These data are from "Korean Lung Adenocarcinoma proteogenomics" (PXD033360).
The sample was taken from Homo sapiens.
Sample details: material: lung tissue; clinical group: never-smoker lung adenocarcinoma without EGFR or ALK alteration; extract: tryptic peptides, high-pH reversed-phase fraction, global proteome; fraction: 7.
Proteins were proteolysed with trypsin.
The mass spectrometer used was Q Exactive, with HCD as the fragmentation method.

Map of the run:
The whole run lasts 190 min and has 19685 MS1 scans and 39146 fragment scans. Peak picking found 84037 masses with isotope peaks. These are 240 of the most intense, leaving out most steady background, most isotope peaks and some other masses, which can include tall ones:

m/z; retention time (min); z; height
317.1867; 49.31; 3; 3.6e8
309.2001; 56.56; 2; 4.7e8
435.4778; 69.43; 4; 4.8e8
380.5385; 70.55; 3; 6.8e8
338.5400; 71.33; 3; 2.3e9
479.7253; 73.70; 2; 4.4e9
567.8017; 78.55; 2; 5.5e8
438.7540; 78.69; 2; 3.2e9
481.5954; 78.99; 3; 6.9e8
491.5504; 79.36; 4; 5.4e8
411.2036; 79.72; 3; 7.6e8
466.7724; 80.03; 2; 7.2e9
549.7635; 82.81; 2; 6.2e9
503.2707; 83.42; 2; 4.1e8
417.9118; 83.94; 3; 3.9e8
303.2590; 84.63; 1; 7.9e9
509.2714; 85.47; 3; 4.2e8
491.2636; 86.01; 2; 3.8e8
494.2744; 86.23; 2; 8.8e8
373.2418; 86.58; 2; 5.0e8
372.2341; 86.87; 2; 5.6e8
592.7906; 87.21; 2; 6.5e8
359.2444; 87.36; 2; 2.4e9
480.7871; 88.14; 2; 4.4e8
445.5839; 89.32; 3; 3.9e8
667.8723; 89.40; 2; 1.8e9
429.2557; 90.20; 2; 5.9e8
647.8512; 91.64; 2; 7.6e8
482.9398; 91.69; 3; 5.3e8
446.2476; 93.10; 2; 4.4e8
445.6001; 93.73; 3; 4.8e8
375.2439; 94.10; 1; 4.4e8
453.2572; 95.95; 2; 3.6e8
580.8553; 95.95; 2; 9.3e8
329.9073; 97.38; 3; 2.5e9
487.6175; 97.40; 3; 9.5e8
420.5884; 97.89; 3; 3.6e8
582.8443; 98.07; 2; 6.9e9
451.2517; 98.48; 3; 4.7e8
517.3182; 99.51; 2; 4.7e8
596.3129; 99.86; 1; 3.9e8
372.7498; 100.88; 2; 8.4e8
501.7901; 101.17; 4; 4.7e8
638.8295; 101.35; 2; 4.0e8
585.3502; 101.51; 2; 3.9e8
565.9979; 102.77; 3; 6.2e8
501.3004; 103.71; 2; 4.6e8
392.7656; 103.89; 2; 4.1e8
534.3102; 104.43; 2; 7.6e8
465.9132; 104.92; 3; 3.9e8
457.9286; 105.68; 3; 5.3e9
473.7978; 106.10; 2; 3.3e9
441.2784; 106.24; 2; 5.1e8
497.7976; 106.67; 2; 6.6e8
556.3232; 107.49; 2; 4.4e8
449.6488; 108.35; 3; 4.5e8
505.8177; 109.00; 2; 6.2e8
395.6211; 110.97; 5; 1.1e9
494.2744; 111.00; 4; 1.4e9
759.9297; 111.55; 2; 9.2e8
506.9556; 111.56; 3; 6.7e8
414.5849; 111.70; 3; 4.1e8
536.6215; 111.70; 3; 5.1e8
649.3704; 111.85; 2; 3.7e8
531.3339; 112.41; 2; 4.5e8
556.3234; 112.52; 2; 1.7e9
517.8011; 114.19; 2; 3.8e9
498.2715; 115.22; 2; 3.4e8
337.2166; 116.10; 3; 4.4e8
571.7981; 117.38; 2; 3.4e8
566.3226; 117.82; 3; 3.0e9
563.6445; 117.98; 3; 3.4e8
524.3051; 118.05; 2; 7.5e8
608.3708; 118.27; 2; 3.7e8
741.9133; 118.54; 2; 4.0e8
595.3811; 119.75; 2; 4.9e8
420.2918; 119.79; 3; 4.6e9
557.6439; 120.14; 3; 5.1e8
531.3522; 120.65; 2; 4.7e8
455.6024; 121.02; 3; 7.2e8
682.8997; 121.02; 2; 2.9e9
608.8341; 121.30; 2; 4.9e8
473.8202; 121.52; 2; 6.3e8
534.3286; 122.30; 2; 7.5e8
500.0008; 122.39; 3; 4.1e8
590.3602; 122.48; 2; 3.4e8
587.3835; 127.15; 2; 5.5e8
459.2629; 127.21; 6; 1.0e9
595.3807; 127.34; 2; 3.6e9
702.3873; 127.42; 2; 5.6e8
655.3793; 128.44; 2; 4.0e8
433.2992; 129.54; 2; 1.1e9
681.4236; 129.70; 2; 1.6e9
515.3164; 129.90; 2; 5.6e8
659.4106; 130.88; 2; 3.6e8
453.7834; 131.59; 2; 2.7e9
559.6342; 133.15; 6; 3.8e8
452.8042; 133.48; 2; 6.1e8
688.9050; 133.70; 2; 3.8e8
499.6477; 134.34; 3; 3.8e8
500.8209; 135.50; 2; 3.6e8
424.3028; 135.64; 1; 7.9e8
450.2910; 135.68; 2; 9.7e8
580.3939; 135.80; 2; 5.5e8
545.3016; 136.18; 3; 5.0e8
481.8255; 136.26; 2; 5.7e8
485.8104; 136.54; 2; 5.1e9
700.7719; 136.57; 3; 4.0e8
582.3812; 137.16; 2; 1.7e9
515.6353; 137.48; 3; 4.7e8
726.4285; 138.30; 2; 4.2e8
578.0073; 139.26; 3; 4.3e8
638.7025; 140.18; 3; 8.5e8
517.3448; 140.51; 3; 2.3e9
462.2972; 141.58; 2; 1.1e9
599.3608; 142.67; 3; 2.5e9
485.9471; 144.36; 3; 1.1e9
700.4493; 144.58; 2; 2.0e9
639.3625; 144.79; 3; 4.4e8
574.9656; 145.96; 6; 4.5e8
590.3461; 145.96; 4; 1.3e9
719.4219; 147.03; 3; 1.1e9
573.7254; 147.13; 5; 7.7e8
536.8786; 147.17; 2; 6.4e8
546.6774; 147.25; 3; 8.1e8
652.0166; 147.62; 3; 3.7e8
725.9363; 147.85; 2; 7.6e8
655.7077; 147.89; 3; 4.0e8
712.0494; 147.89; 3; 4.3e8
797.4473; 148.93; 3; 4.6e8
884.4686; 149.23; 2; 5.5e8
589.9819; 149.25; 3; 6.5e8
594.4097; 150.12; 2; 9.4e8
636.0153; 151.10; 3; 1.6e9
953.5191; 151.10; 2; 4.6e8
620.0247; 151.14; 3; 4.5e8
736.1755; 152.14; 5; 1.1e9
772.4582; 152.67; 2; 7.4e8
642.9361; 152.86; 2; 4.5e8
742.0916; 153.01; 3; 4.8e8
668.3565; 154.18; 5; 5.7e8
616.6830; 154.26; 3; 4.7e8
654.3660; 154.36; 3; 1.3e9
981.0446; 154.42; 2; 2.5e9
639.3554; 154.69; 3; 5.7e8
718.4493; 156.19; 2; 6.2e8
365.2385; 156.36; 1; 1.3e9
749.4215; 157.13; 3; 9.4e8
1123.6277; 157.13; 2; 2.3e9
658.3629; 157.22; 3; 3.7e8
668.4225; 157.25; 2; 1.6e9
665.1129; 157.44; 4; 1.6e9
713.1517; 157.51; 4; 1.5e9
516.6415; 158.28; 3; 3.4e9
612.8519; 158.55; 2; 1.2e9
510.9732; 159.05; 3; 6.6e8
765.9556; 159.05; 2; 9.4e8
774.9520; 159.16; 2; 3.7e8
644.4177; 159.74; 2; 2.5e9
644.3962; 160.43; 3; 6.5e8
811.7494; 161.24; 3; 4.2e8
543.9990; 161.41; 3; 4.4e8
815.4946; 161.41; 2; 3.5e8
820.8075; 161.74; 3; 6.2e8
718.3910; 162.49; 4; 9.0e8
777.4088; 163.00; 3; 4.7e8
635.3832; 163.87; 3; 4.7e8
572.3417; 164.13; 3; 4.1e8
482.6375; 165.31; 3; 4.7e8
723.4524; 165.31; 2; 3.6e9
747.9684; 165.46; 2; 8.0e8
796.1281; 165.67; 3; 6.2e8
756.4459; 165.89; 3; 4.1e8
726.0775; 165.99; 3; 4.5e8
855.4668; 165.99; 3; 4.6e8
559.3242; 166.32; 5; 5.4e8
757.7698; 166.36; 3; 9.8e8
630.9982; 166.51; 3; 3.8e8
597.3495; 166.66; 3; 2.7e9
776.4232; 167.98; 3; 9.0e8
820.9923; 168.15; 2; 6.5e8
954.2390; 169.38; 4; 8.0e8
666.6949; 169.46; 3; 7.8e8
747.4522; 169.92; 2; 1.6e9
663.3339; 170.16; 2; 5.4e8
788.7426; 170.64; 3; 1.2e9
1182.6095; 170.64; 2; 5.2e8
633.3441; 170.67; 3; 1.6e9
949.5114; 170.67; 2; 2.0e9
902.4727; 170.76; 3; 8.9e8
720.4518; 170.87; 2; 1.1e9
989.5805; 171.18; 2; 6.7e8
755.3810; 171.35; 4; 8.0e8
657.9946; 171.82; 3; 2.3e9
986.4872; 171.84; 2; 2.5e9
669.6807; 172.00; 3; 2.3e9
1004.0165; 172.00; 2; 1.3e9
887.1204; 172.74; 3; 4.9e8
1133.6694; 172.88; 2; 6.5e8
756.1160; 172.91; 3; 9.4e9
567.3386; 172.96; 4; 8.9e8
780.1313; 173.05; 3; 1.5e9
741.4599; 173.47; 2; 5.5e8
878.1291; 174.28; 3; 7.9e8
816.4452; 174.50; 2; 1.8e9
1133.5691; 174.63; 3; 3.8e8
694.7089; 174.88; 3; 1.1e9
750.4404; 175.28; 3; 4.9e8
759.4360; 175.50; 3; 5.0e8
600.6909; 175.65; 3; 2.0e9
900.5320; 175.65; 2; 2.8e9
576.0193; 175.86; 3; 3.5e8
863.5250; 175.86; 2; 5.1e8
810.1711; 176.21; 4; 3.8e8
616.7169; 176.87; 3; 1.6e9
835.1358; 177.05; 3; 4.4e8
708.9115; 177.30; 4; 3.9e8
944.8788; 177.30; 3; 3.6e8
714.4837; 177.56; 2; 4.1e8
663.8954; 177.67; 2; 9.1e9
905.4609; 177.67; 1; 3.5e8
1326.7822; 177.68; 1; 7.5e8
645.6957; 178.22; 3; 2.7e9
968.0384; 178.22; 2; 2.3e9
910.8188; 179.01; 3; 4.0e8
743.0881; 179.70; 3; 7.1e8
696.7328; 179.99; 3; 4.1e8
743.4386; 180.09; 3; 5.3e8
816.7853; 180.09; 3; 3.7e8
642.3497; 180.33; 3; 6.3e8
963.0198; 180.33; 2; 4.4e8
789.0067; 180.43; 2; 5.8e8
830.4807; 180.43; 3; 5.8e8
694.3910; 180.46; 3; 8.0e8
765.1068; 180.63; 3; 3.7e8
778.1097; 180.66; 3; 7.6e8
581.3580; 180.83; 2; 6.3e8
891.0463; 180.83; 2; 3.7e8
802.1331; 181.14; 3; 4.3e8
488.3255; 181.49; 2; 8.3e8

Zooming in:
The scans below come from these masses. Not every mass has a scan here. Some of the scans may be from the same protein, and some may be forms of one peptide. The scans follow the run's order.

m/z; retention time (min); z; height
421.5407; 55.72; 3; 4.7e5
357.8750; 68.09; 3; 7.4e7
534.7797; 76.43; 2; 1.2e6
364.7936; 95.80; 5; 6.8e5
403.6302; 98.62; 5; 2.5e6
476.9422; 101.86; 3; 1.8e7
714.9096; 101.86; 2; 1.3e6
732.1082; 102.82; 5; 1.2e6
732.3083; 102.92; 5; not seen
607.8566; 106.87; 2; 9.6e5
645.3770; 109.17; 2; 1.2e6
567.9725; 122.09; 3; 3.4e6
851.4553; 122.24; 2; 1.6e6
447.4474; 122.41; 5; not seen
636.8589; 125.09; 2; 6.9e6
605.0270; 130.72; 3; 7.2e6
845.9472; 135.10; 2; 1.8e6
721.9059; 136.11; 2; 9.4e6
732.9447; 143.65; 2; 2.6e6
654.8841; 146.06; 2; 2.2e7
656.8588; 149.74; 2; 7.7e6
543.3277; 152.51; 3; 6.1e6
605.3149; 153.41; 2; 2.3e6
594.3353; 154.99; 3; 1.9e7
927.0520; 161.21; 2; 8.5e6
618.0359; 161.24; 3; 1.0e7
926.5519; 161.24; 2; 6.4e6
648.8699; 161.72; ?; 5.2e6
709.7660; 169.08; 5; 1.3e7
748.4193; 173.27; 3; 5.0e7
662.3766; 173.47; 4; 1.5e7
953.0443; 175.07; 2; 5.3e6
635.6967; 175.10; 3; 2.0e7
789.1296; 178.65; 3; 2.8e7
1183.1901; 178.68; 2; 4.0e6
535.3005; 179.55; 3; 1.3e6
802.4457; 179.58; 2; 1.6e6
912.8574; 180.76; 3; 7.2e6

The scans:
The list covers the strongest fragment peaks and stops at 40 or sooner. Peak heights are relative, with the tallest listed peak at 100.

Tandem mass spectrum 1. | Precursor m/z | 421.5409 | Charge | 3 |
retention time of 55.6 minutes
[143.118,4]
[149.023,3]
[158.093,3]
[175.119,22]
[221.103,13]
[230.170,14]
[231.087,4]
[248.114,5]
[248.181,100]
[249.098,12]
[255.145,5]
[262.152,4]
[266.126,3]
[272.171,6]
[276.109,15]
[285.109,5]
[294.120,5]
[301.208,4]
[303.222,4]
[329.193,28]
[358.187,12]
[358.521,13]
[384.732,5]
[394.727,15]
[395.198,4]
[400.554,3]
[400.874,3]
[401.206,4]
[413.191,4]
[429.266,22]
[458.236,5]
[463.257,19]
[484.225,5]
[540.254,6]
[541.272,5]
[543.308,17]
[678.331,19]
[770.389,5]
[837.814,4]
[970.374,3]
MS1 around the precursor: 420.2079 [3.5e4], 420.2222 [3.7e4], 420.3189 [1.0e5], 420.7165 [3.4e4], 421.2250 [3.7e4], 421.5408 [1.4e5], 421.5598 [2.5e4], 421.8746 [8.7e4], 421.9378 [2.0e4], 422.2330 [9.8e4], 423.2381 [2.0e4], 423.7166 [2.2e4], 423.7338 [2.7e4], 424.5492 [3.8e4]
Candidate sequences: none found

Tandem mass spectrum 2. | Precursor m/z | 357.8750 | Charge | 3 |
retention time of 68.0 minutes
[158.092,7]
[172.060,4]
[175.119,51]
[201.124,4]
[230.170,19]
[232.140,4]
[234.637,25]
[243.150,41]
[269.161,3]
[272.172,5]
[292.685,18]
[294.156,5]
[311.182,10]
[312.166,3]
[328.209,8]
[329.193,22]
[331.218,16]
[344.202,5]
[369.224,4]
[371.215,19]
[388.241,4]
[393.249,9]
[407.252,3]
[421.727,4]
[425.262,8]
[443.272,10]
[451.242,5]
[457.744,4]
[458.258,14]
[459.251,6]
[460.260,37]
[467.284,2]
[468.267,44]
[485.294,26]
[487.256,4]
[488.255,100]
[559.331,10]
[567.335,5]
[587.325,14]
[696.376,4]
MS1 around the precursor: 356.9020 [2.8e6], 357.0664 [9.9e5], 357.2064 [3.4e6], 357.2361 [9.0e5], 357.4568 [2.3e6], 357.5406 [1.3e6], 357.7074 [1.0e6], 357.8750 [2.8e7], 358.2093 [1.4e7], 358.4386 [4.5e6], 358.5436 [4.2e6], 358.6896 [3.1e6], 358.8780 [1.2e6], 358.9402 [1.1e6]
Candidate sequences:
* (tmt)-EEVPGRR: secure, 99%
From: V-type proton ATPase subunit B, brain isoform (ATP6V1B2, P21281) (or a close relative)
Fragment ions:
ion	m/z
y1-NH3	158.09
y1	175.12
cleaved tag	230.17
y4-NH3++	234.64
y4++	243.15
y5++	292.69
int PGR	311.18
y2	331.22
y3-NH3	371.22
y3	388.24
a2	460.26
y4-H2O	467.28
y4-NH3	468.27
y4	485.29
b2	488.26
a3	559.33
y5-NH3	567.34
b3	587.33
y6-NH3	696.38

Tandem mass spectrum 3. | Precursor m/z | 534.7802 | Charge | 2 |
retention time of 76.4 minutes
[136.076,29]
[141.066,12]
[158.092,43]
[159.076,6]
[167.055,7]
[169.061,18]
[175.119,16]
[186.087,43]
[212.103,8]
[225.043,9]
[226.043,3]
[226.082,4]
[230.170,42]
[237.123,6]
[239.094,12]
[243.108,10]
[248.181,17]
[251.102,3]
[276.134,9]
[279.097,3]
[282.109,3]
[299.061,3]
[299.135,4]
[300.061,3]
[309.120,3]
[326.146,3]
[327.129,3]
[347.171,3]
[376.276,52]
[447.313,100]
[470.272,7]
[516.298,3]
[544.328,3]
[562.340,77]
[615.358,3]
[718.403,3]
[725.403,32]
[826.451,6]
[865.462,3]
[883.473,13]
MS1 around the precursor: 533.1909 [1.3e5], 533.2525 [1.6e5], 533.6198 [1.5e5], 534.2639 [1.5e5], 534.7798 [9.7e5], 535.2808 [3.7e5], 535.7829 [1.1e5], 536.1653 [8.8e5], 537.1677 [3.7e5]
Candidate sequences:
* NAGTYDAK(tmt): secure, 99%
From: Tubulin polymerization-promoting protein family member 3 (TPPP3, Q9BW30)
Fragment ions:
ion	m/z
Imm-Y	136.08
int GT-H2O	141.07
a2	158.09
int GT	159.08
b2-NH3	169.06
b2	186.09
b3-NH3	226.08
cleaved tag	230.17
b3	243.11
int YD-CO	251.10
int YD	279.10
b4-H2O	326.15
b4-NH3	327.13
y1	376.28
y2	447.31
y3-H2O	544.33
y3	562.34
y4	725.40
y5	826.45
y6-H2O	865.46
y6	883.47

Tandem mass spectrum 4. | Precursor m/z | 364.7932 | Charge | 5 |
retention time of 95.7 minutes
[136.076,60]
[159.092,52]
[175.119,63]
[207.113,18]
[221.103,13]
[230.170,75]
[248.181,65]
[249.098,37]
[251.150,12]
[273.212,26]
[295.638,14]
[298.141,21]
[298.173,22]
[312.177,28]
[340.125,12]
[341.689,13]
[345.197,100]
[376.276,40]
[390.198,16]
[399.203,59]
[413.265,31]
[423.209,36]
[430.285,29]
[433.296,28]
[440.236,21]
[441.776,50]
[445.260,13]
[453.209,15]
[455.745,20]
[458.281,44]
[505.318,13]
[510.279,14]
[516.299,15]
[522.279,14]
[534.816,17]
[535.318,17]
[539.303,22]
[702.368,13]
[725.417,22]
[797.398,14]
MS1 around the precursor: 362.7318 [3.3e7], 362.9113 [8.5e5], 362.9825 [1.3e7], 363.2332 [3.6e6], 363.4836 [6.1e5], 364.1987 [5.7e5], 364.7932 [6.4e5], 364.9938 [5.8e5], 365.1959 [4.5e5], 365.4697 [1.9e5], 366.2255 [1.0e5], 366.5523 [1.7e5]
Candidate sequences:
* (tmt)-DIHSDLHAYVQHR: secure, 99%
From: Protein TANC1 (TANC1, Q9C0D5)
Fragment ions:
ion	m/z
Imm-Y	136.08
y1	175.12
cleaved tag	230.17
int IH	251.15
b3++	298.17
y2	312.18
int HSD	340.13
b4++	341.69
b1	345.20
b5-H2O++	390.20
b5++	399.20
y3-NH3	423.21
a2	430.29
y3	440.24
int IHSD	453.21
b6++	455.75
b2	458.28
y4-NH3	522.28
y4	539.30
y5	702.37
b5	797.40

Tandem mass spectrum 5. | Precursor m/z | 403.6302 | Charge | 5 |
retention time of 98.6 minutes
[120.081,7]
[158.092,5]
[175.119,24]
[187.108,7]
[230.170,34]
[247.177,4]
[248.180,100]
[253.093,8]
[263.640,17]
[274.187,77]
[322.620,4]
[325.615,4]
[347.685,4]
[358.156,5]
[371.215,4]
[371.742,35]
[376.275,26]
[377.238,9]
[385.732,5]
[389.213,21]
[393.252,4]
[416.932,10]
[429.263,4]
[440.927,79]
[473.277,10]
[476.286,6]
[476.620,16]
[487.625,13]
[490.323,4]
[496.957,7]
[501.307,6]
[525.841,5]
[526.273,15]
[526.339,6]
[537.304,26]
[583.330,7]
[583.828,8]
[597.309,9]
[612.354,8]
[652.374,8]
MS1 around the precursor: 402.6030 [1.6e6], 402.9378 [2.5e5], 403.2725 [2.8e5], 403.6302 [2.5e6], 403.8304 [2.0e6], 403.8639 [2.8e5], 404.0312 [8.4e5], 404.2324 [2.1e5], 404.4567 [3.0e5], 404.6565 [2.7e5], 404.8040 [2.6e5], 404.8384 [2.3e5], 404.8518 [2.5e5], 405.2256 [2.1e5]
Candidate sequences: unknown

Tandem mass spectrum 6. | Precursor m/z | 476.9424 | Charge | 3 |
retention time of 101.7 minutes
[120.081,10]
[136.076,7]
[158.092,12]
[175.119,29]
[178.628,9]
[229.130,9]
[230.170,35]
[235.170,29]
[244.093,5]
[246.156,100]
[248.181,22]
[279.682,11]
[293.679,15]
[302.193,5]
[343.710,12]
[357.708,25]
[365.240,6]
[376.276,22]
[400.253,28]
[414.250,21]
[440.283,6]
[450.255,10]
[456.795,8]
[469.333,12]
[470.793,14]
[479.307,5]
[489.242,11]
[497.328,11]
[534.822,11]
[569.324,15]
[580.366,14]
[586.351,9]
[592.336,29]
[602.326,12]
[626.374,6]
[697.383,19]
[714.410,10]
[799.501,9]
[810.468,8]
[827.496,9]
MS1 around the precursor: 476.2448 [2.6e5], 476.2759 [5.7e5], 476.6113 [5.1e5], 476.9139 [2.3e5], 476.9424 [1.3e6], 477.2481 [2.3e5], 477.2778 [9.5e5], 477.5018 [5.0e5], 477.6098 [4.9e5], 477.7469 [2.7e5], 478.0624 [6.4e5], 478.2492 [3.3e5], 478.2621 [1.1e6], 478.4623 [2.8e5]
Candidate sequences:
* (tmt)-RAEQLLQDAR: secure, 99%
From: Laminin subunit beta-2 (LAMB2, P55268)
Fragment ions:
ion	m/z
y1-NH3	158.09
y1	175.12
y2-NH3	229.13
cleaved tag	230.17
int QD	244.09
y2	246.16
b3++	293.68
b4++	357.71
b5++	414.25
b2-NH3	440.28
b6++	470.79
y4	489.24
b7++	534.82
b3-NH3	569.32
b3	586.35
b8++	592.34
y5	602.33
b4-NH3	697.38
b4	714.41
a5	799.50
b5-NH3	810.47
b5	827.50

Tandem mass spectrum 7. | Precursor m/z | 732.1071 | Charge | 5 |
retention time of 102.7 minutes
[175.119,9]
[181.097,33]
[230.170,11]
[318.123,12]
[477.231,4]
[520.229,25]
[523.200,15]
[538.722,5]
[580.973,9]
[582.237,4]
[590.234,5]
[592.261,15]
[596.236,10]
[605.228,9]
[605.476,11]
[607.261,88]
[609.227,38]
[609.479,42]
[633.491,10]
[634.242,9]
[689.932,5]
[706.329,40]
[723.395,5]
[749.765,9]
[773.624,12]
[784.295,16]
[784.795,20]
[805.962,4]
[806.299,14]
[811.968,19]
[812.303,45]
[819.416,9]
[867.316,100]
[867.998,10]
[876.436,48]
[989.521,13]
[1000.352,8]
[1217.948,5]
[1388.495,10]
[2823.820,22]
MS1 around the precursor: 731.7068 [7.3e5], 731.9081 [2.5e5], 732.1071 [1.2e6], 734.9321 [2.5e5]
Candidate sequences:
* (tmt)-SC(cam)DC(cam)DPM(ox)GSQDGGRC(cam)DSHDDPALGLVSGQC(cam)R as its M+2 isotope: favoured, 65%
* (tmt)-SC(cam)DC(cam)DP(ox)MGSQDGGRC(cam)DSHDDPALGLVSGQC(cam)R as its M+2 isotope: outside chance, 10%
* (tmt)-SC(cam)DC(cam)DPMGSQDGGRC(cam)DSHDDP(ox)ALGLVSGQC(cam)R as its M+2 isotope: outside chance, 10%
Localization is not certain.
From: Laminin subunit beta-2 (LAMB2, P55268)
Fragment ions for the leading candidate:
ion	m/z
y1	175.12
cleaved tag	230.17
y2-NH3	318.12
b2	477.23
y4	520.23
y5-NH3	590.23
b3	592.26
y5	607.26
y6	706.33
y7	819.42
b5	867.32
y8	876.44
y9	989.52

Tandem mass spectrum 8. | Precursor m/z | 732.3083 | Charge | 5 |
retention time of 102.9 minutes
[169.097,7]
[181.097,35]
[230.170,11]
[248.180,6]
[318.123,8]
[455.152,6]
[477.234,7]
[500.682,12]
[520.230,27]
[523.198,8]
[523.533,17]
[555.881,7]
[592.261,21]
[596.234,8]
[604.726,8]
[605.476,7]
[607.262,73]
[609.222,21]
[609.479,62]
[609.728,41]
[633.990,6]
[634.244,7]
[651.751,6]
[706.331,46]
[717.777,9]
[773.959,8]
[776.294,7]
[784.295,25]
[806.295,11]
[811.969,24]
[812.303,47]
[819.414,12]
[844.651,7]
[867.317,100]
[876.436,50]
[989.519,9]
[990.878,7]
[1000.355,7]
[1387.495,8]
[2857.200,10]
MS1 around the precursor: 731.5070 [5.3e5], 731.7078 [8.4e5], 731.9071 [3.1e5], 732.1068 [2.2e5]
Candidate sequences:
* (tmt)-SC(cam)DC(cam)DPM(ox)GSQDGGRC(cam)DSHDDPALGLVSGQC(cam)R as its M+3 isotope: favoured, 65%
* (tmt)-SC(cam)DC(cam)DP(ox)MGSQDGGRC(cam)DSHDDPALGLVSGQC(cam)R as its M+3 isotope: outside chance, 10%
* (tmt)-SC(cam)DC(cam)DPMGSQDGGRC(cam)DSHDDP(ox)ALGLVSGQC(cam)R as its M+3 isotope: outside chance, 10%
Localization is not certain.
From: Laminin subunit beta-2 (LAMB2, P55268)
Fragment ions for the leading candidate:
ion	m/z
int PA	169.10
cleaved tag	230.17
y2-NH3	318.12
int DSHD	455.15
b2	477.23
y4	520.23
b3	592.26
y5	607.26
y6	706.33
y7	819.41
b5	867.32
y8	876.44
y9	989.52

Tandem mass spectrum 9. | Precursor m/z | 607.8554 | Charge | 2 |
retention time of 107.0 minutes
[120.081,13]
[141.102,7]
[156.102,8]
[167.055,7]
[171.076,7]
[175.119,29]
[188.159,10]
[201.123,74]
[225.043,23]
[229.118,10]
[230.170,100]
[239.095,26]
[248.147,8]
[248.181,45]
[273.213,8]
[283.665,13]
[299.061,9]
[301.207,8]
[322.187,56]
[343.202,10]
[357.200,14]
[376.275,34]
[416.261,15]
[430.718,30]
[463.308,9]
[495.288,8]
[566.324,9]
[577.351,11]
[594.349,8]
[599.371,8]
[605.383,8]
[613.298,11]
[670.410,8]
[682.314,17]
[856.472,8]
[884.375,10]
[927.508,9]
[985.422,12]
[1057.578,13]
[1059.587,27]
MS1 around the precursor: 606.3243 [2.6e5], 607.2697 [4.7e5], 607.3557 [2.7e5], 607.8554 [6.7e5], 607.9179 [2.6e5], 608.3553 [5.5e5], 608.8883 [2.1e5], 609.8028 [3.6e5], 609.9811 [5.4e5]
Candidate sequences:
* (tmt)-AQGIAQ(deam)GAIR: probable, 85%
* anything else: outside chance, 15%
From: Laminin subunit beta-2 (LAMB2, P55268)
Fragment ions:
ion	m/z
y1	175.12
cleaved tag	230.17
a1	273.21
b1	301.21
y4	416.26
b4	599.37
b5	670.41
b7	856.47
b8	927.51

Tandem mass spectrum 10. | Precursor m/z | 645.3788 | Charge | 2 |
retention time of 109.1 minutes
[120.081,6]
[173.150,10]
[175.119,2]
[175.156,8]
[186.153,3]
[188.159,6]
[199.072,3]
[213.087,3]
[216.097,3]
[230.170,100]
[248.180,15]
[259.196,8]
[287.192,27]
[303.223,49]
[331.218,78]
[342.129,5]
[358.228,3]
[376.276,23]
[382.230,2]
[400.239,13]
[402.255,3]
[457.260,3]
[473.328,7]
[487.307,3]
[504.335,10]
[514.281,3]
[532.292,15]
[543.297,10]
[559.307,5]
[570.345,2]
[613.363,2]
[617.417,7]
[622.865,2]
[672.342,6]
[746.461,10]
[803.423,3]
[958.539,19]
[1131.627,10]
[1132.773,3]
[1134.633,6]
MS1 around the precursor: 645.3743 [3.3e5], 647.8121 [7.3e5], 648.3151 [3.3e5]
Candidate sequences:
* (tmt)-TPDELQK(tmt) as its M+1 isotope: secure, 99%
From: Dystrophin (DMD, P11532)
Fragment ions:
ion	m/z
int PD	213.09
cleaved tag	230.17
a1	303.22
b1	331.22
int PDE	342.13
y1	376.28
y2-NH3	487.31
y2	504.34
b3	543.30
y3	617.42
b4	672.34
y4	746.46
y6	958.54

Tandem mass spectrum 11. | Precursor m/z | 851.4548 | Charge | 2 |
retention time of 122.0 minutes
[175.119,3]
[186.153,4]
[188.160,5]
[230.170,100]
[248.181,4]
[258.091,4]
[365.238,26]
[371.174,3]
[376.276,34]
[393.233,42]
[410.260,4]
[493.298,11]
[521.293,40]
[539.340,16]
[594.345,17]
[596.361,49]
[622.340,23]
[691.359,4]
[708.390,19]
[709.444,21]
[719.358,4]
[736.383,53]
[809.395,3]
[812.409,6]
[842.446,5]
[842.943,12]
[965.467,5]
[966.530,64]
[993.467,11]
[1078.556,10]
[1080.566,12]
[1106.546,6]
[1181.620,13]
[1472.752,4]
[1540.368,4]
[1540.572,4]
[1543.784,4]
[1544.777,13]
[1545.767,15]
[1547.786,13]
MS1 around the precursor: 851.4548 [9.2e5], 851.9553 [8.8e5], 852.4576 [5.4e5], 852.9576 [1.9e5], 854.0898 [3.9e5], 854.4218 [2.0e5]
Candidate sequences:
* (tmt)-YQTNPC(cam)IGYK(tmt): secure, 99%
From: Integrin beta-5 (ITGB5, P18084)
Fragment ions:
ion	m/z
cleaved tag	230.17
int PC(cam)	258.09
a1	365.24
int PC(cam)I	371.17
y1	376.28
b1	393.23
a2	493.30
b2	521.29
y2	539.34
a3	594.35
y3	596.36
b3	622.34
a4	708.39
y4	709.44
b4-NH3	719.36
b4	736.38
precursor-H2O++	842.45
precursor-NH3++	842.94
a6	965.47
y6	966.53
b6	993.47
a7	1078.56
y7	1080.57
b7	1106.55
y8	1181.62

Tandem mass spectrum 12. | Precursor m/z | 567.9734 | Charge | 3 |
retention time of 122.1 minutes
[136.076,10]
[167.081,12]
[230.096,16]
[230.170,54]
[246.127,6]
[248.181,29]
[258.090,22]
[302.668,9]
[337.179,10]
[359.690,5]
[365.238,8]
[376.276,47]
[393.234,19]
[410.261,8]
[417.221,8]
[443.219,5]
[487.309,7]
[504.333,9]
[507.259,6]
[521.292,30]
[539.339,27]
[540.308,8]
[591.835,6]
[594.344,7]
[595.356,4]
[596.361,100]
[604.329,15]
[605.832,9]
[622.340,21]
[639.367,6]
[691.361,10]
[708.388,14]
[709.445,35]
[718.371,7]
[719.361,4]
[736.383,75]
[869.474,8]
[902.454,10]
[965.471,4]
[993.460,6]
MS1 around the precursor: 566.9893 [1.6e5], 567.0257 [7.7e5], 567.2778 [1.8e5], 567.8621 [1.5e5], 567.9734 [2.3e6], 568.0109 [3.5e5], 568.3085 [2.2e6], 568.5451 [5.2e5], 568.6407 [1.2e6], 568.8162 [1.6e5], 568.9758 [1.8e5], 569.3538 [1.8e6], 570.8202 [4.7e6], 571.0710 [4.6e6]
Same neutral mass as scan 11, at another charge and at about the same time. Recurring here: that scan's b2, b3, b4, b6, y1, y2, y3 and y4.
Candidate sequences:
* (tmt)-YQTNPC(cam)IGYK(tmt): secure, 99%
From: Integrin beta-5 (ITGB5, P18084)
Fragment ions:
ion	m/z
Imm-Y	136.08
int PC(cam)-CO	230.10
cleaved tag	230.17
int PC(cam)	258.09
a1	365.24
y1	376.28
b1	393.23
b2	521.29
y2	539.34
a3	594.34
y3	596.36
b3-H2O	604.33
b3	622.34
a4	708.39
y4	709.45
b4-H2O	718.37
b4-NH3	719.36
b4	736.38
y5	869.47
a6	965.47
b6	993.46

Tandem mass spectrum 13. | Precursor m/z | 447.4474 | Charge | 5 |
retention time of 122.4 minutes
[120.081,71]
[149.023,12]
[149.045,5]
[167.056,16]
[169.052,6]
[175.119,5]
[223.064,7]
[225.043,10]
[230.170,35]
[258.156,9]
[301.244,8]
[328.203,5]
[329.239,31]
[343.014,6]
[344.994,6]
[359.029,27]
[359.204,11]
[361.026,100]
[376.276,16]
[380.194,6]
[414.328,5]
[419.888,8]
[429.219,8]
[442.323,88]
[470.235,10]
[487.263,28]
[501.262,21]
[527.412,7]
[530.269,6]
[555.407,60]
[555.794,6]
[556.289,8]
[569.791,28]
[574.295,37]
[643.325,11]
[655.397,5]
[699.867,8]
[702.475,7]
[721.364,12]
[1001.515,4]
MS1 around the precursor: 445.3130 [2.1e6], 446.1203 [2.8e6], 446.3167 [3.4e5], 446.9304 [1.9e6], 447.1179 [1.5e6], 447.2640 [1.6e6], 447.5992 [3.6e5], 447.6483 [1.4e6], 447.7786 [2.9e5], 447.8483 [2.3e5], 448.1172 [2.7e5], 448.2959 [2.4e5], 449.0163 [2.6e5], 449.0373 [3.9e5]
Candidate sequences:
* (tmt)-YREWHHFLVVNM(ox)K(tmt): probable, 90%
From: Phosphatidylethanolamine-binding protein 1 (PEBP1, P30086)
Fragment ions:
ion	m/z
Imm-F	120.08
cleaved tag	230.17
y1	376.28
b6+++	380.19
b7+++	429.22
b5++	501.26
b6++	569.79
b7++	643.33
b8++	699.87
b5	1001.52

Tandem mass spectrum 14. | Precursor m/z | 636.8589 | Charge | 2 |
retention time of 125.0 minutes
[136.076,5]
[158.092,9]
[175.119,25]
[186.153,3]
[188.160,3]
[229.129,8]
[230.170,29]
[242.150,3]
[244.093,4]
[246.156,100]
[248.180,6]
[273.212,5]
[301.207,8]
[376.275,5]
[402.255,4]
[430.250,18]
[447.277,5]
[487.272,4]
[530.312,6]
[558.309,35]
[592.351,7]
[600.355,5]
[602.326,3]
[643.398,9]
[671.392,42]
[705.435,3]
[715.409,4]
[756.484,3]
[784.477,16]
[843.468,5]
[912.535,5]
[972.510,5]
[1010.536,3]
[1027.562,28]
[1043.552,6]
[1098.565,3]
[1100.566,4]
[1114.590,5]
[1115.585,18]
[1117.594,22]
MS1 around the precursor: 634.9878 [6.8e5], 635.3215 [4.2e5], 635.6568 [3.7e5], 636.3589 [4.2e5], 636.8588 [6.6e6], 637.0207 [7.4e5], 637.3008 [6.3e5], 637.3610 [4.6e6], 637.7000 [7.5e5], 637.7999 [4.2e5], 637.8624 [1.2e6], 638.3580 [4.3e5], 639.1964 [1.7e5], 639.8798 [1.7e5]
Compared with scan 6, the neutral mass is about 156.10 Da lighter. Shared peaks include that scan's y1, y2 and y5. Moved by the same mass: that scan's b3 to 430.25 (b2 here), b4 to 558.31 (b3 here), b5 to 671.39 (b4 here).
Candidate sequences:
* (tmt)-AEQLLQDAR: secure, 99%
From: Laminin subunit beta-2 (LAMB2, P55268)
Fragment ions:
ion	m/z
y1-NH3	158.09
y1	175.12
y2-NH3	229.13
cleaved tag	230.17
int QL	242.15
int QD	244.09
y2	246.16
a1	273.21
b1	301.21
a2	402.26
b2	430.25
a3	530.31
b3	558.31
y5	602.33
a4	643.40
b4	671.39
y6	715.41
a5	756.48
b5	784.48
y7	843.47
b6	912.54
y8	972.51
b7-NH3	1010.54
b7	1027.56

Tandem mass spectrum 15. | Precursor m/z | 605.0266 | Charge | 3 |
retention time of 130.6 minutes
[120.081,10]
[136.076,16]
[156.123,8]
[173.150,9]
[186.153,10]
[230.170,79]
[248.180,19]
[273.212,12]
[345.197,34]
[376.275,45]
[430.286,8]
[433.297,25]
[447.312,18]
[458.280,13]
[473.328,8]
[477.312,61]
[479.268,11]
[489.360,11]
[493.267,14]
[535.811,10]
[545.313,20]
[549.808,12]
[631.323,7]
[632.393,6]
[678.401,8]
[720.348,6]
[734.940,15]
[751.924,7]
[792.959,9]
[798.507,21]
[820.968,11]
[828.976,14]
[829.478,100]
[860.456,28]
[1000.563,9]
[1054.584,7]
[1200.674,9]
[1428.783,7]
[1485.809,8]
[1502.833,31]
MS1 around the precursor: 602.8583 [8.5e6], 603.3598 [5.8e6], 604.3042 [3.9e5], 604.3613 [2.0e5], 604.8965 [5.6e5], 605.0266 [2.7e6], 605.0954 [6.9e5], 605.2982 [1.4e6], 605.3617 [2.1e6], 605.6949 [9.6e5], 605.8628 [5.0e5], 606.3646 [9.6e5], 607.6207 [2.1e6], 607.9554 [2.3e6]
Candidate sequences:
* (tmt)-DISLSDYK(tmt)GK(tmt): secure, 99%
From: Peroxiredoxin-1 (PRDX1, Q06830)
Fragment ions:
ion	m/z
Imm-Y	136.08
cleaved tag	230.17
b1	345.20
y1	376.28
a2	430.29
y2	433.30
b2	458.28
y4++	477.31
b3	545.31
y8++	678.40
y9++	734.94
b6	860.46

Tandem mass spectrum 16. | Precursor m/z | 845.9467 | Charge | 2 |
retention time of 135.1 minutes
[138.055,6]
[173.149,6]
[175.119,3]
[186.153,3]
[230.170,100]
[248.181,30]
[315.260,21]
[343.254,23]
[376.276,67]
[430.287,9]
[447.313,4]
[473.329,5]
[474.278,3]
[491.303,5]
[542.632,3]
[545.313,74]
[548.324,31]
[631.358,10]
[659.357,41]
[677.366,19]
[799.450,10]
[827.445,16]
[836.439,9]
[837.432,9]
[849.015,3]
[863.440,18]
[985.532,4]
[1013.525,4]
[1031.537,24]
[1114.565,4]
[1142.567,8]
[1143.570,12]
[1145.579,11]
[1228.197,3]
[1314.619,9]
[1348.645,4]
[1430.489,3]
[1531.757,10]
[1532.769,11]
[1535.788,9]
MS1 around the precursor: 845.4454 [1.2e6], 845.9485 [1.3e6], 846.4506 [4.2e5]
Candidate sequences:
* (tmt)-LSDNPAWEGDK(tmt) as its M+1 isotope: secure, 99%
From: Replication termination factor 2 (RTF2, Q9BY42)
Fragment ions:
ion	m/z
cleaved tag	230.17
a1	315.26
b1	343.25
y1	376.28
b2	430.29
y2-NH3	474.28
y2	491.30
b3	545.31
y3	548.32
a4	631.36
b4	659.36
y4	677.37
a6	799.45
b6	827.45
precursor-H2O++	836.44
y5	863.44
a7	985.53
b7	1013.53
y7	1031.54
b8	1142.57
b8 13C	1143.57
y8	1145.58
b10	1314.62

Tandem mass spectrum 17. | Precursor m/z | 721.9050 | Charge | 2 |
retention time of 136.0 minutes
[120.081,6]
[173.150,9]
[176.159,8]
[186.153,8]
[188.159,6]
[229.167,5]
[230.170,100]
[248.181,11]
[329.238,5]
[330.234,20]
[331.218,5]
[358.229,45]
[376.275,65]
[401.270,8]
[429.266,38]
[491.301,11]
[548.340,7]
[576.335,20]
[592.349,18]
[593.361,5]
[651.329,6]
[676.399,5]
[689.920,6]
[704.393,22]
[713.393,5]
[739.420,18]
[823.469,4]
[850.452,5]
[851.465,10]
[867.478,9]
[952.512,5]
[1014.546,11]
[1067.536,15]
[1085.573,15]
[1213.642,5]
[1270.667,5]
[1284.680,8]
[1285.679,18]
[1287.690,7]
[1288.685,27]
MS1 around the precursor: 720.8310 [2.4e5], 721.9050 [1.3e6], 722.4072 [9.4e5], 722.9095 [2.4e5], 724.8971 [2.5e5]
Candidate sequences:
* (tmt)-QAFQFTDK(tmt): secure, 99%
From: Peroxiredoxin-1 (PRDX1, Q06830)
Fragment ions:
ion	m/z
Imm-F	120.08
cleaved tag	230.17
a1	330.23
b1	358.23
y1	376.28
a2	401.27
b2	429.27
y2	491.30
a3	548.34
b3	576.34
y3	592.35
a4	676.40
b4	704.39
precursor-NH3++	713.39
y4	739.42
a5	823.47
y5-NH3	850.45
b5	851.47
y5	867.48
b6	952.51
y6	1014.55
b7	1067.54
y7	1085.57

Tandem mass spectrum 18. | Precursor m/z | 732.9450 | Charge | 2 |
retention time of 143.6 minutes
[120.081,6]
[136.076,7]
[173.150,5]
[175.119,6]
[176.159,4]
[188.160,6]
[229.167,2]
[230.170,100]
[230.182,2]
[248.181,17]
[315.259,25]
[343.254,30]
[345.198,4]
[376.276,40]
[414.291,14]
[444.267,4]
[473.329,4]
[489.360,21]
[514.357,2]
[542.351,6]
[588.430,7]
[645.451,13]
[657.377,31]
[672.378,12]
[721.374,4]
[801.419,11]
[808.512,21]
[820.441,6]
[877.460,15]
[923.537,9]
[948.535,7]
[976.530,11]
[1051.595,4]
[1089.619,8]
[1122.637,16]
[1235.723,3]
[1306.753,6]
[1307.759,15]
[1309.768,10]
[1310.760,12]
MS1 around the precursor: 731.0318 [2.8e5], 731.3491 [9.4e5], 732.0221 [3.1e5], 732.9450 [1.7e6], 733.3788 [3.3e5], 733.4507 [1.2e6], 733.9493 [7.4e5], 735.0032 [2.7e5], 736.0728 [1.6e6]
Candidate sequences:
* (tmt)-IAQDYGVLK(tmt): secure, 99%
From: Peroxiredoxin-1 (PRDX1, Q06830)
Fragment ions:
ion	m/z
Imm-Y	136.08
cleaved tag	230.17
a1	315.26
b1	343.25
y1	376.28
b2	414.29
y2	489.36
a3	514.36
b3	542.35
y3	588.43
y4	645.45
b4	657.38
y5	808.51
b5	820.44
b6	877.46
y6	923.54
a7	948.54
b7	976.53
y7	1051.60
b8	1089.62
y8	1122.64

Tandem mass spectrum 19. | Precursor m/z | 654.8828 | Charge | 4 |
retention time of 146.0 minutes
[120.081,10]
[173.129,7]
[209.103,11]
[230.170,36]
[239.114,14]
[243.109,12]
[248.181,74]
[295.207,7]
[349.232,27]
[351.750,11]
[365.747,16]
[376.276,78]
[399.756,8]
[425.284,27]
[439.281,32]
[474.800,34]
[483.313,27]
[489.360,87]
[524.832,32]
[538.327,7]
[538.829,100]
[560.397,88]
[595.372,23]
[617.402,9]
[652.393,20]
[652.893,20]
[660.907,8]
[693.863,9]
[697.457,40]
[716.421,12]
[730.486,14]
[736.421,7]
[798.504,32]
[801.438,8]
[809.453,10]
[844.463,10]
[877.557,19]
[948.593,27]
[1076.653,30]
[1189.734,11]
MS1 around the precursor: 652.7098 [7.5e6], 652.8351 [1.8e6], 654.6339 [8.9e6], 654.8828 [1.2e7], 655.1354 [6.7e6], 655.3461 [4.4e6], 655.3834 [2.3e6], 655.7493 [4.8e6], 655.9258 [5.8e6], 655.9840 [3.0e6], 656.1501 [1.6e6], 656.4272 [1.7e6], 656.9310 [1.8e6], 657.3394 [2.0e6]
Candidate sequences: none found

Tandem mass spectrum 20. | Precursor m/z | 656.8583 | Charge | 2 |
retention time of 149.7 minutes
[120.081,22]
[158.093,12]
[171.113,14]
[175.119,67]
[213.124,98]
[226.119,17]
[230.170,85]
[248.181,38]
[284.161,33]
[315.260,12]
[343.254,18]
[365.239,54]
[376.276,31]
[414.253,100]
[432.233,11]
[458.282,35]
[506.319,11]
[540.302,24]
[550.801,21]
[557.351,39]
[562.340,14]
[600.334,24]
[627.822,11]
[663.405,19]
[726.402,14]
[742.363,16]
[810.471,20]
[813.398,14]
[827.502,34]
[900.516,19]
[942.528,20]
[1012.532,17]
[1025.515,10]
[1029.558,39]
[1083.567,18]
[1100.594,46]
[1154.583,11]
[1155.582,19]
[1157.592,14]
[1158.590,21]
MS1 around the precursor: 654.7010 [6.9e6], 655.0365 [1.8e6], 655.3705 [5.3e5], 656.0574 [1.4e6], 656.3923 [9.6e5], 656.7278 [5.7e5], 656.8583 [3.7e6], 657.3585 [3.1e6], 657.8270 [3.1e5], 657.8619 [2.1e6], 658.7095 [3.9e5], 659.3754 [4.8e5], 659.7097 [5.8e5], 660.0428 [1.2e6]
Candidate sequences: no peptide assigned

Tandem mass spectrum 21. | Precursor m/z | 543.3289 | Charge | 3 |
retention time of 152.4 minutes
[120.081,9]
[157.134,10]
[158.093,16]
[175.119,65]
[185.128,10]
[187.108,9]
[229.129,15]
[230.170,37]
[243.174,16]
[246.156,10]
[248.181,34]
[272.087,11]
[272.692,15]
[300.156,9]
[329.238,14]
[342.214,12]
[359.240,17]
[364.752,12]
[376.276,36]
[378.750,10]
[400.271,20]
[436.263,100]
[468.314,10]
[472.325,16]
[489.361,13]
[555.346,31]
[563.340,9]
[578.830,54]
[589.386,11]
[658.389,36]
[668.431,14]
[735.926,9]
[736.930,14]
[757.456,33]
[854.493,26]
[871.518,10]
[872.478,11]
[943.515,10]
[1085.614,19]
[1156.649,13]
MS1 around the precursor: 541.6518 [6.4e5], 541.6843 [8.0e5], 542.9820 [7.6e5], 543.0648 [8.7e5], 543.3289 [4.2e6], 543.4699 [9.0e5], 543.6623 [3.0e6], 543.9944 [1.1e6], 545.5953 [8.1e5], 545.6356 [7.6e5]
Candidate sequences:
* (tmt)-VRSLADVDAILAR: secure, 99%
From: Laminin subunit beta-2 (LAMB2, P55268)
Fragment ions:
ion	m/z
int LA-CO	157.13
y1-NH3	158.09
y1	175.12
int LA	185.13
y2-NH3	229.13
cleaved tag	230.17
b2++	243.17
y2	246.16
int LAD	300.16
b1	329.24
y3-NH3	342.21
y3	359.24
b5++	378.75
b6++	436.26
b2-NH3	468.31
y4	472.33
b3-NH3	555.35
b9++	578.83
y6	658.39
b4-NH3	668.43
y7	757.46
b6-NH3	854.49
b6	871.52
y8	872.48
y9	943.52
b8	1085.61
b9	1156.65

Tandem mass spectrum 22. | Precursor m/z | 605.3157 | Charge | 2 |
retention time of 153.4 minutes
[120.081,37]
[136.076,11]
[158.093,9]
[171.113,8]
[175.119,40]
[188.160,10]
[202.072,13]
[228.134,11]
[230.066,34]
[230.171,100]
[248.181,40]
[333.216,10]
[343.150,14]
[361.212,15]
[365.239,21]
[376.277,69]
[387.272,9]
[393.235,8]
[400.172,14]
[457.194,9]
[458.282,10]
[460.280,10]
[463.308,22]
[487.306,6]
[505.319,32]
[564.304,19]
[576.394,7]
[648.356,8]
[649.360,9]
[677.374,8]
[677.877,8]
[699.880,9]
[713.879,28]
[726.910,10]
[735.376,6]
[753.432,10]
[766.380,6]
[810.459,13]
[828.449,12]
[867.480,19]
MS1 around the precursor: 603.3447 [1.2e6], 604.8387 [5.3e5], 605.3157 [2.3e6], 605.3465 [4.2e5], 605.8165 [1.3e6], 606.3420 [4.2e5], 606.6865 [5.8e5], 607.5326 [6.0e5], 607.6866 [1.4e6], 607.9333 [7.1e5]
Candidate sequences: no peptide assigned

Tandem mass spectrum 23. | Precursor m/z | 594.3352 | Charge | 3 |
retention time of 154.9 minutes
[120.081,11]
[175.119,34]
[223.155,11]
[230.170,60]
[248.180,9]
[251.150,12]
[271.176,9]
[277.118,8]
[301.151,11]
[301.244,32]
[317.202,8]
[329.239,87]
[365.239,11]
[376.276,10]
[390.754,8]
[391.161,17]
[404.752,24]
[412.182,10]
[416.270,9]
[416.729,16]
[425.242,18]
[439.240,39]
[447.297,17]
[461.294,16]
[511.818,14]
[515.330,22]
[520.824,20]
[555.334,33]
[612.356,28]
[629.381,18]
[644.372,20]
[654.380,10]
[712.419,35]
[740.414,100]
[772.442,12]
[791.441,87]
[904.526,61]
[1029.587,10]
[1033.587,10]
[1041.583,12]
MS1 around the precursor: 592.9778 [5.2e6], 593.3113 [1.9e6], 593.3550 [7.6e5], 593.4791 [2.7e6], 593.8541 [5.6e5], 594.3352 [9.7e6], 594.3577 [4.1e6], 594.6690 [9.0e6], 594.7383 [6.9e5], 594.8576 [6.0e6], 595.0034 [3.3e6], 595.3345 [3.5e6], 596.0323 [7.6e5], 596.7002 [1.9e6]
Candidate sequences:
* (tmt)-VPEGQHLFENLLR: secure, 99%
From: Nesprin-3 (SYNE3, Q6ZMZ3)
Fragment ions:
ion	m/z
Imm-F	120.08
y1	175.12
int HL-CO	223.16
cleaved tag	230.17
int HL	251.15
y2-NH3	271.18
int FE	277.12
a1	301.24
b1	329.24
int FEN	391.16
int PEGQ	412.18
b6++	439.24
y4	515.33
b3	555.33
b4	612.36
y5	644.37
a5	712.42
b5	740.41
y6	791.44
y7	904.53
y8	1041.58

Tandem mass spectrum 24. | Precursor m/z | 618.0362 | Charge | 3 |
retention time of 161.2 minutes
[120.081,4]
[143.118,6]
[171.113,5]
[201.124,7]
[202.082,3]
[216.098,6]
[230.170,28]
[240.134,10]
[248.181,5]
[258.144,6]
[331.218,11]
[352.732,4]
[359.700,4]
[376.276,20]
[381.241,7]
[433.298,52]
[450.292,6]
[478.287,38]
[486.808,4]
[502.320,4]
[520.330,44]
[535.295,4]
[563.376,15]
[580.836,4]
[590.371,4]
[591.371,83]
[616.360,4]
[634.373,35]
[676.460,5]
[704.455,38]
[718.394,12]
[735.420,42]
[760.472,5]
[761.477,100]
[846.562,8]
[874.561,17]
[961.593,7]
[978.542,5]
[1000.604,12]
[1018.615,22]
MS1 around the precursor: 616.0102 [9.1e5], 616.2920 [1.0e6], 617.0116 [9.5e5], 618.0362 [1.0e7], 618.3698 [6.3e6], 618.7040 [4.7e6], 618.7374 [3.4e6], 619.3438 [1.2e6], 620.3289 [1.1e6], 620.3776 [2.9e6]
Candidate sequences:
* (tmt)-TFIIGISGVTNSGK(tmt): secure, 99%
From: Nicotinamide riboside kinase 1 (NMRK1, Q9NWW6)
Fragment ions:
ion	m/z
Imm-F	120.08
int IG-CO	143.12
int IG	171.11
int IS	201.12
int NS	202.08
int TN	216.10
cleaved tag	230.17
int GIS-H2O	240.13
int GIS	258.14
b1	331.22
y5-NH3++	359.70
y1	376.28
y2	433.30
a2	450.29
b2	478.29
y3-H2O	502.32
y3	520.33
a3	563.38
b3	591.37
y4-H2O	616.36
y4	634.37
a4	676.46
b4	704.46
y5-NH3	718.39
y5	735.42
b5	761.48
a6	846.56
b6	874.56
b7	961.59
y8	978.54
b8-H2O	1000.60
b8	1018.62

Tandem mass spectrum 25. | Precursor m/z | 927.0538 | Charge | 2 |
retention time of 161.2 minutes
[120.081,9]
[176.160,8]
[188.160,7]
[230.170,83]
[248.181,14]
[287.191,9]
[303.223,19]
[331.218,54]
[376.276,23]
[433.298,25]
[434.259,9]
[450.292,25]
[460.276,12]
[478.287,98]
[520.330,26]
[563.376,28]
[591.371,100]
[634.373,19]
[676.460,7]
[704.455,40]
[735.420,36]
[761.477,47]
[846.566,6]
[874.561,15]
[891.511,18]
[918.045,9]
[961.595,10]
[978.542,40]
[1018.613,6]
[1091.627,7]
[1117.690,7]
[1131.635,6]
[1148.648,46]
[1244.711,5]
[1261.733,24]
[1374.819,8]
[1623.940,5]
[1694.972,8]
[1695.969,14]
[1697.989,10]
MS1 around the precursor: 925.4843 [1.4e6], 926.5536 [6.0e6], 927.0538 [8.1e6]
Candidate sequences:
* (tmt)-TFIIGISGVTNSGK(tmt) as its M+1 isotope: secure, 99%
From: Nicotinamide riboside kinase 1 (NMRK1, Q9NWW6)
Fragment ions:
ion	m/z
Imm-F	120.08
cleaved tag	230.17
a1	303.22
b1	331.22
y1	376.28
y2	433.30
a2	450.29
b2-H2O	460.28
b2	478.29
y3	520.33
a3	563.38
b3	591.37
y4	634.37
a4	676.46
b4	704.46
y5	735.42
b5	761.48
a6	846.57
b6	874.56
y7	891.51
precursor-NH3++	918.05
b7	961.60
y8	978.54
b8	1018.61
y9	1091.63
b9	1117.69
y10	1148.65
y11-NH3	1244.71
y11	1261.73
y12	1374.82

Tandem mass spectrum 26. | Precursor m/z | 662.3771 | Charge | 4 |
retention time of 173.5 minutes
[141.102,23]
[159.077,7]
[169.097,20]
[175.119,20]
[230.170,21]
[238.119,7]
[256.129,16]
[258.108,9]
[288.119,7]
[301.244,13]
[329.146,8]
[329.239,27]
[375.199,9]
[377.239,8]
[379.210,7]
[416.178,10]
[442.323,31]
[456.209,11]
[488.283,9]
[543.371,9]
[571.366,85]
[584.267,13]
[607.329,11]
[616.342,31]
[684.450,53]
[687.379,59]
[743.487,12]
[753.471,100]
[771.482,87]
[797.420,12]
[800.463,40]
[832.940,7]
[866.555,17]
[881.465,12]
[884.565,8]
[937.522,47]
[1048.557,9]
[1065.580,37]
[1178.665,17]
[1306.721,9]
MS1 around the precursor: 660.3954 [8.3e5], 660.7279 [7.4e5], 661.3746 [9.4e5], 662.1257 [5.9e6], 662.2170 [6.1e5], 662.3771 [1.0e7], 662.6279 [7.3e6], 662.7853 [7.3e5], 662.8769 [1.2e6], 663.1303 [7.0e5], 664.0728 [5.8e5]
Candidate sequences:
* (tmt)-VLELSIPASAEQIQHLAGAIAER as its M+1 isotope: secure, 99%
From: Laminin subunit beta-2 (LAMB2, P55268)
Fragment ions:
ion	m/z
int PA-CO	141.10
int AS	159.08
int PA	169.10
y1	175.12
cleaved tag	230.17
int PAS-H2O	238.12
int PAS	256.13
int EQ	258.11
int SAE	288.12
a1	301.24
int AEQ	329.15
b1	329.24
y3	375.20
int IQH	379.21
int SAEQ	416.18
b2	442.32
int PASAE	456.21
y4	488.28
a3	543.37
b3	571.37
int PASAEQ	584.27
y6	616.34
b4	684.45
y7	687.38
a5	743.49
b5-H2O	753.47
b5	771.48
y15++	797.42
y8	800.46
y16++	832.94
b6-H2O	866.56
y17++	881.47
b6	884.57
y9	937.52
y10-NH3	1048.56
y10	1065.58
y11	1178.67
y12	1306.72

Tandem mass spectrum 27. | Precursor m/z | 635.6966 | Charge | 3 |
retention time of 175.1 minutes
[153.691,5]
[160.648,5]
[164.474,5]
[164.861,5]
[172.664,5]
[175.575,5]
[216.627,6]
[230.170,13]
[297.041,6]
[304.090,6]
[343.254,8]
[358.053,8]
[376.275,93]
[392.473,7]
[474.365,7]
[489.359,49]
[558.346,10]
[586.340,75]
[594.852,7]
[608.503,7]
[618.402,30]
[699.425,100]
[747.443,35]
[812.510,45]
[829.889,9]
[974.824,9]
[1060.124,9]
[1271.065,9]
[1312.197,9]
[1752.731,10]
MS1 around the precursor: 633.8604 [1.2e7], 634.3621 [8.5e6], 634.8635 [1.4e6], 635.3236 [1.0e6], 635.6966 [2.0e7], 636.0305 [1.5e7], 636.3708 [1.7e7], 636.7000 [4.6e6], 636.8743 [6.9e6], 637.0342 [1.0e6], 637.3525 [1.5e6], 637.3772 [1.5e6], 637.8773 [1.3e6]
Candidate sequences:
* (tmt)-LNELLTNMEELK(tmt): secure, 98%
From: Regulator of microtubule dynamics protein 2 (RMDN2, Q96LZ7)
Fragment ions:
ion	m/z
cleaved tag	230.17
b1	343.25
y1	376.28
y2	489.36
a3	558.35
b3	586.34
y3	618.40
b4	699.43
y4	747.44
b5	812.51

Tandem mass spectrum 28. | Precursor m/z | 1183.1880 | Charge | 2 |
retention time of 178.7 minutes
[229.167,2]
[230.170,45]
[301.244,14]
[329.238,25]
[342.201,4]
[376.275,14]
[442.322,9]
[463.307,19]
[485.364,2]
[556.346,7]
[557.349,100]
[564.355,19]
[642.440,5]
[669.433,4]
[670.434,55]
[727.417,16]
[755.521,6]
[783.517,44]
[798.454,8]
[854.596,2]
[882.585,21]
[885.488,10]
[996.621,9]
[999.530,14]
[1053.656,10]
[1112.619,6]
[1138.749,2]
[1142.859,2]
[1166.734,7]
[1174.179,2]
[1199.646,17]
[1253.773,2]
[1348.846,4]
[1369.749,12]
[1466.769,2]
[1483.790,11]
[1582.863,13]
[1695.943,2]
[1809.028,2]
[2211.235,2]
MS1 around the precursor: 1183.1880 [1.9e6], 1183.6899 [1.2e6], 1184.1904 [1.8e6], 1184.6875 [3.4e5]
Candidate sequences:
* (tmt)-VLDLIVNGISINSAYTSK(tmt): secure, 99%
From: Plasma membrane calcium-transporting ATPase 4 (ATP2B4, P23634)
Fragment ions:
ion	m/z
cleaved tag	230.17
a1	301.24
b1	329.24
int LDL	342.20
y1	376.28
b2	442.32
y2	463.31
b3	557.35
y3	564.36
a4	642.44
b4	670.43
y4	727.42
a5	755.52
b5	783.52
y5	798.45
a6	854.60
b6	882.59
y6	885.49
b7	996.62
y7	999.53
b8	1053.66
y8	1112.62
b9	1166.73
precursor-H2O++	1174.18
y9	1199.65
b10	1253.77
b11-H2O	1348.85
y11	1369.75
y12-NH3	1466.77
y12	1483.79
y13	1582.86
y14	1695.94
y15	1809.03

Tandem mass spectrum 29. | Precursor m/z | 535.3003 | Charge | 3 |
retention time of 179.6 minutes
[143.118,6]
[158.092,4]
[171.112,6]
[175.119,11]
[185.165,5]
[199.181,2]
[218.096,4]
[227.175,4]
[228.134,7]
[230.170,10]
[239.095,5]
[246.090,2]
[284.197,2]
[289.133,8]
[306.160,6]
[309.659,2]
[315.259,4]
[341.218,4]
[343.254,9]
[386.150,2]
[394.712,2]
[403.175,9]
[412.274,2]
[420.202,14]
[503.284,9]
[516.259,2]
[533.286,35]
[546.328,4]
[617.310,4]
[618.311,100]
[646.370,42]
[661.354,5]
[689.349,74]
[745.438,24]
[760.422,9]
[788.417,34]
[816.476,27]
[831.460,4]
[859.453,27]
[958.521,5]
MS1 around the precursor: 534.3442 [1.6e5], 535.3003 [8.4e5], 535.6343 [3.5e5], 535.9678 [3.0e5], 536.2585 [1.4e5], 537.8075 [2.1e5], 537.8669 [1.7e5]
Candidate sequences:
* (tmt)-LC(cam)DAVAVLLNMR: secure, 99%
From: Lanosterol synthase (LSS, P48449)
Fragment ions:
ion	m/z
int AV-CO	143.12
y1-NH3	158.09
int AV	171.11
y1	175.12
int LL-CO	199.18
int NM-CO	218.10
int LL	227.18
int LN	228.13
cleaved tag	230.17
int NM	246.09
int AVL	284.20
y2-NH3	289.13
y2	306.16
a1	315.26
int LLN	341.22
b1	343.25
y3-NH3	403.18
y3	420.20
b2	503.28
y4-NH3	516.26
y4	533.29
b3	618.31
y5	646.37
a4	661.35
b4	689.35
y6	745.44
a5	760.42
b5	788.42
y7	816.48
a6	831.46
b6	859.45
b7	958.52

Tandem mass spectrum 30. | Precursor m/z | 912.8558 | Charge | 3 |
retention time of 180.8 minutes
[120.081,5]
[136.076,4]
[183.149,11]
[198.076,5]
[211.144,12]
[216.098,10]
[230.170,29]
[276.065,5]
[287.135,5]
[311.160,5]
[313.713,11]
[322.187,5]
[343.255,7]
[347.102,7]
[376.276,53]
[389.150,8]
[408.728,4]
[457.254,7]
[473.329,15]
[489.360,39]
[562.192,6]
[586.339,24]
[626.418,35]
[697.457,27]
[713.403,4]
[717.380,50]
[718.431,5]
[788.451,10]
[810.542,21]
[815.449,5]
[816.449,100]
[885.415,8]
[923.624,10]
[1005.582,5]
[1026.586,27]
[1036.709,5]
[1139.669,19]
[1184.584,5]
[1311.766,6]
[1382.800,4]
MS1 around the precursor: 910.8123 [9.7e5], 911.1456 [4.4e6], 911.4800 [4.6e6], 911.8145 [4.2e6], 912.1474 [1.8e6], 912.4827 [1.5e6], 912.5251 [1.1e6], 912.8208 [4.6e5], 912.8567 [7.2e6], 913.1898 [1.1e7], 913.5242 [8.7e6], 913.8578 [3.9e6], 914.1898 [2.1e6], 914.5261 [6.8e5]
Candidate sequences:
* (tmt)-LNEMVPLISQAC(cam)DLLLAHLK(tmt): secure, 99%
From: Thromboxane-A synthase (TBXAS1, P24557)
Fragment ions:
ion	m/z
int PL-CO	183.15
int PL	211.14
int SQ	216.10
cleaved tag	230.17
int C(cam)D	276.07
int SQA	287.14
y3++	313.71
int LAH	322.19
b1	343.26
int AC(cam)D	347.10
y1	376.28
int C(cam)DL	389.15
y2	489.36
b3	586.34
y3	626.42
y4	697.46
b4	717.38
a5	788.45
y5	810.54
b5	816.45
y6	923.62
b7	1026.59
y7	1036.71
b8	1139.67
y9	1311.77
y10	1382.80

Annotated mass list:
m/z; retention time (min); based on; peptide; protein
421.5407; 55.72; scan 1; unlabelled; -
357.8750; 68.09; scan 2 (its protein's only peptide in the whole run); (tmt)-EEVPGRR; ATP6V1B2 (or a close relative) (rests on one peptide)
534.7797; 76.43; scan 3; NAGTYDAK(tmt); TPPP3
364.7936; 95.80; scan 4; (tmt)-DIHSDLHAYVQHR; TANC1
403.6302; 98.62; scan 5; unlabelled; -
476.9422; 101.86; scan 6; (tmt)-RAEQLLQDAR; LAMB2
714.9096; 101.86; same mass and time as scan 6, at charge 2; (tmt)-RAEQLLQDAR; LAMB2
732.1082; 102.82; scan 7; (tmt)-SC(cam)DC(cam)DPM(ox)GSQDGGRC(cam)DSHDDPALGLVSGQC(cam)R as its M+2 isotope (site uncertain); LAMB2
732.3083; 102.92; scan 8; (tmt)-SC(cam)DC(cam)DPM(ox)GSQDGGRC(cam)DSHDDPALGLVSGQC(cam)R as its M+3 isotope (site uncertain); LAMB2
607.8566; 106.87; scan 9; (tmt)-AQGIAQ(deam)GAIR; LAMB2
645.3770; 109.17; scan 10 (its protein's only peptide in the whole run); (tmt)-TPDELQK(tmt) as its M+1 isotope; DMD (rests on one peptide)
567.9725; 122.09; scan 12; (tmt)-YQTNPC(cam)IGYK(tmt); ITGB5
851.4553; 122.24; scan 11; (tmt)-YQTNPC(cam)IGYK(tmt); ITGB5
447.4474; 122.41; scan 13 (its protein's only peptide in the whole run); (tmt)-YREWHHFLVVNM(ox)K(tmt); PEBP1 (rests on one peptide)
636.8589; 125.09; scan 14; (tmt)-AEQLLQDAR; LAMB2
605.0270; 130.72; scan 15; (tmt)-DISLSDYK(tmt)GK(tmt); PRDX1
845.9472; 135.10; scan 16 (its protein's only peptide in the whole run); (tmt)-LSDNPAWEGDK(tmt) as its M+1 isotope; RTF2 (rests on one peptide)
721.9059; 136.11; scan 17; (tmt)-QAFQFTDK(tmt); PRDX1
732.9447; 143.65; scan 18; (tmt)-IAQDYGVLK(tmt); PRDX1
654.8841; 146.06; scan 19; unlabelled; -
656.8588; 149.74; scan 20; unlabelled; -
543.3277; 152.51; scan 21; (tmt)-VRSLADVDAILAR; LAMB2
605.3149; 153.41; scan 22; unlabelled; -
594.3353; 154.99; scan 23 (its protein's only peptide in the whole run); (tmt)-VPEGQHLFENLLR; SYNE3 (rests on one peptide)
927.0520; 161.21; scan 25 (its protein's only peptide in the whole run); (tmt)-TFIIGISGVTNSGK(tmt) as its M+1 isotope; NMRK1 (rests on one peptide)
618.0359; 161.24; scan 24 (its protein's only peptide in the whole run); (tmt)-TFIIGISGVTNSGK(tmt); NMRK1 (rests on one peptide)
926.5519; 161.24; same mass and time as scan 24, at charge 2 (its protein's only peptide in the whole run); (tmt)-TFIIGISGVTNSGK(tmt); NMRK1 (rests on one peptide)
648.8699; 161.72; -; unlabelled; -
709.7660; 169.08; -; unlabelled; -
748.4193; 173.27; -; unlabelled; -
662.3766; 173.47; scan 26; (tmt)-VLELSIPASAEQIQHLAGAIAER as its M+1 isotope; LAMB2
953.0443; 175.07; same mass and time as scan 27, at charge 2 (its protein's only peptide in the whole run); (tmt)-LNELLTNMEELK(tmt); RMDN2 (rests on one peptide)
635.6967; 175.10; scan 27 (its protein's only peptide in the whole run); (tmt)-LNELLTNMEELK(tmt); RMDN2 (rests on one peptide)
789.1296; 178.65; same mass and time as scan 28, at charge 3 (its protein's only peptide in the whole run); (tmt)-VLDLIVNGISINSAYTSK(tmt); ATP2B4 (rests on one peptide)
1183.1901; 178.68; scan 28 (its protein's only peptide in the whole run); (tmt)-VLDLIVNGISINSAYTSK(tmt); ATP2B4 (rests on one peptide)
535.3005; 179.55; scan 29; (tmt)-LC(cam)DAVAVLLNMR; LSS
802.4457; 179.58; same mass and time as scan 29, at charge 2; (tmt)-LC(cam)DAVAVLLNMR; LSS
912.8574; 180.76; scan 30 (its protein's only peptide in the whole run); (tmt)-LNEMVPLISQAC(cam)DLLLAHLK(tmt); TBXAS1 (rests on one peptide)

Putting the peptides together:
- Scans 6, 7, 8, 9, 14, 21 and 26: 6 peptides of Laminin subunit beta-2 (LAMB2, P55268). These scans cover residues 409-439, 1540-1575, 1582-1591 and 1617-1626 of its 1798 residues.
- Scans 15, 17 and 18: 3 peptides of Peroxiredoxin-1 (PRDX1, Q06830). These scans cover residues 28-37, 112-120 and 161-168 of its 199 residues.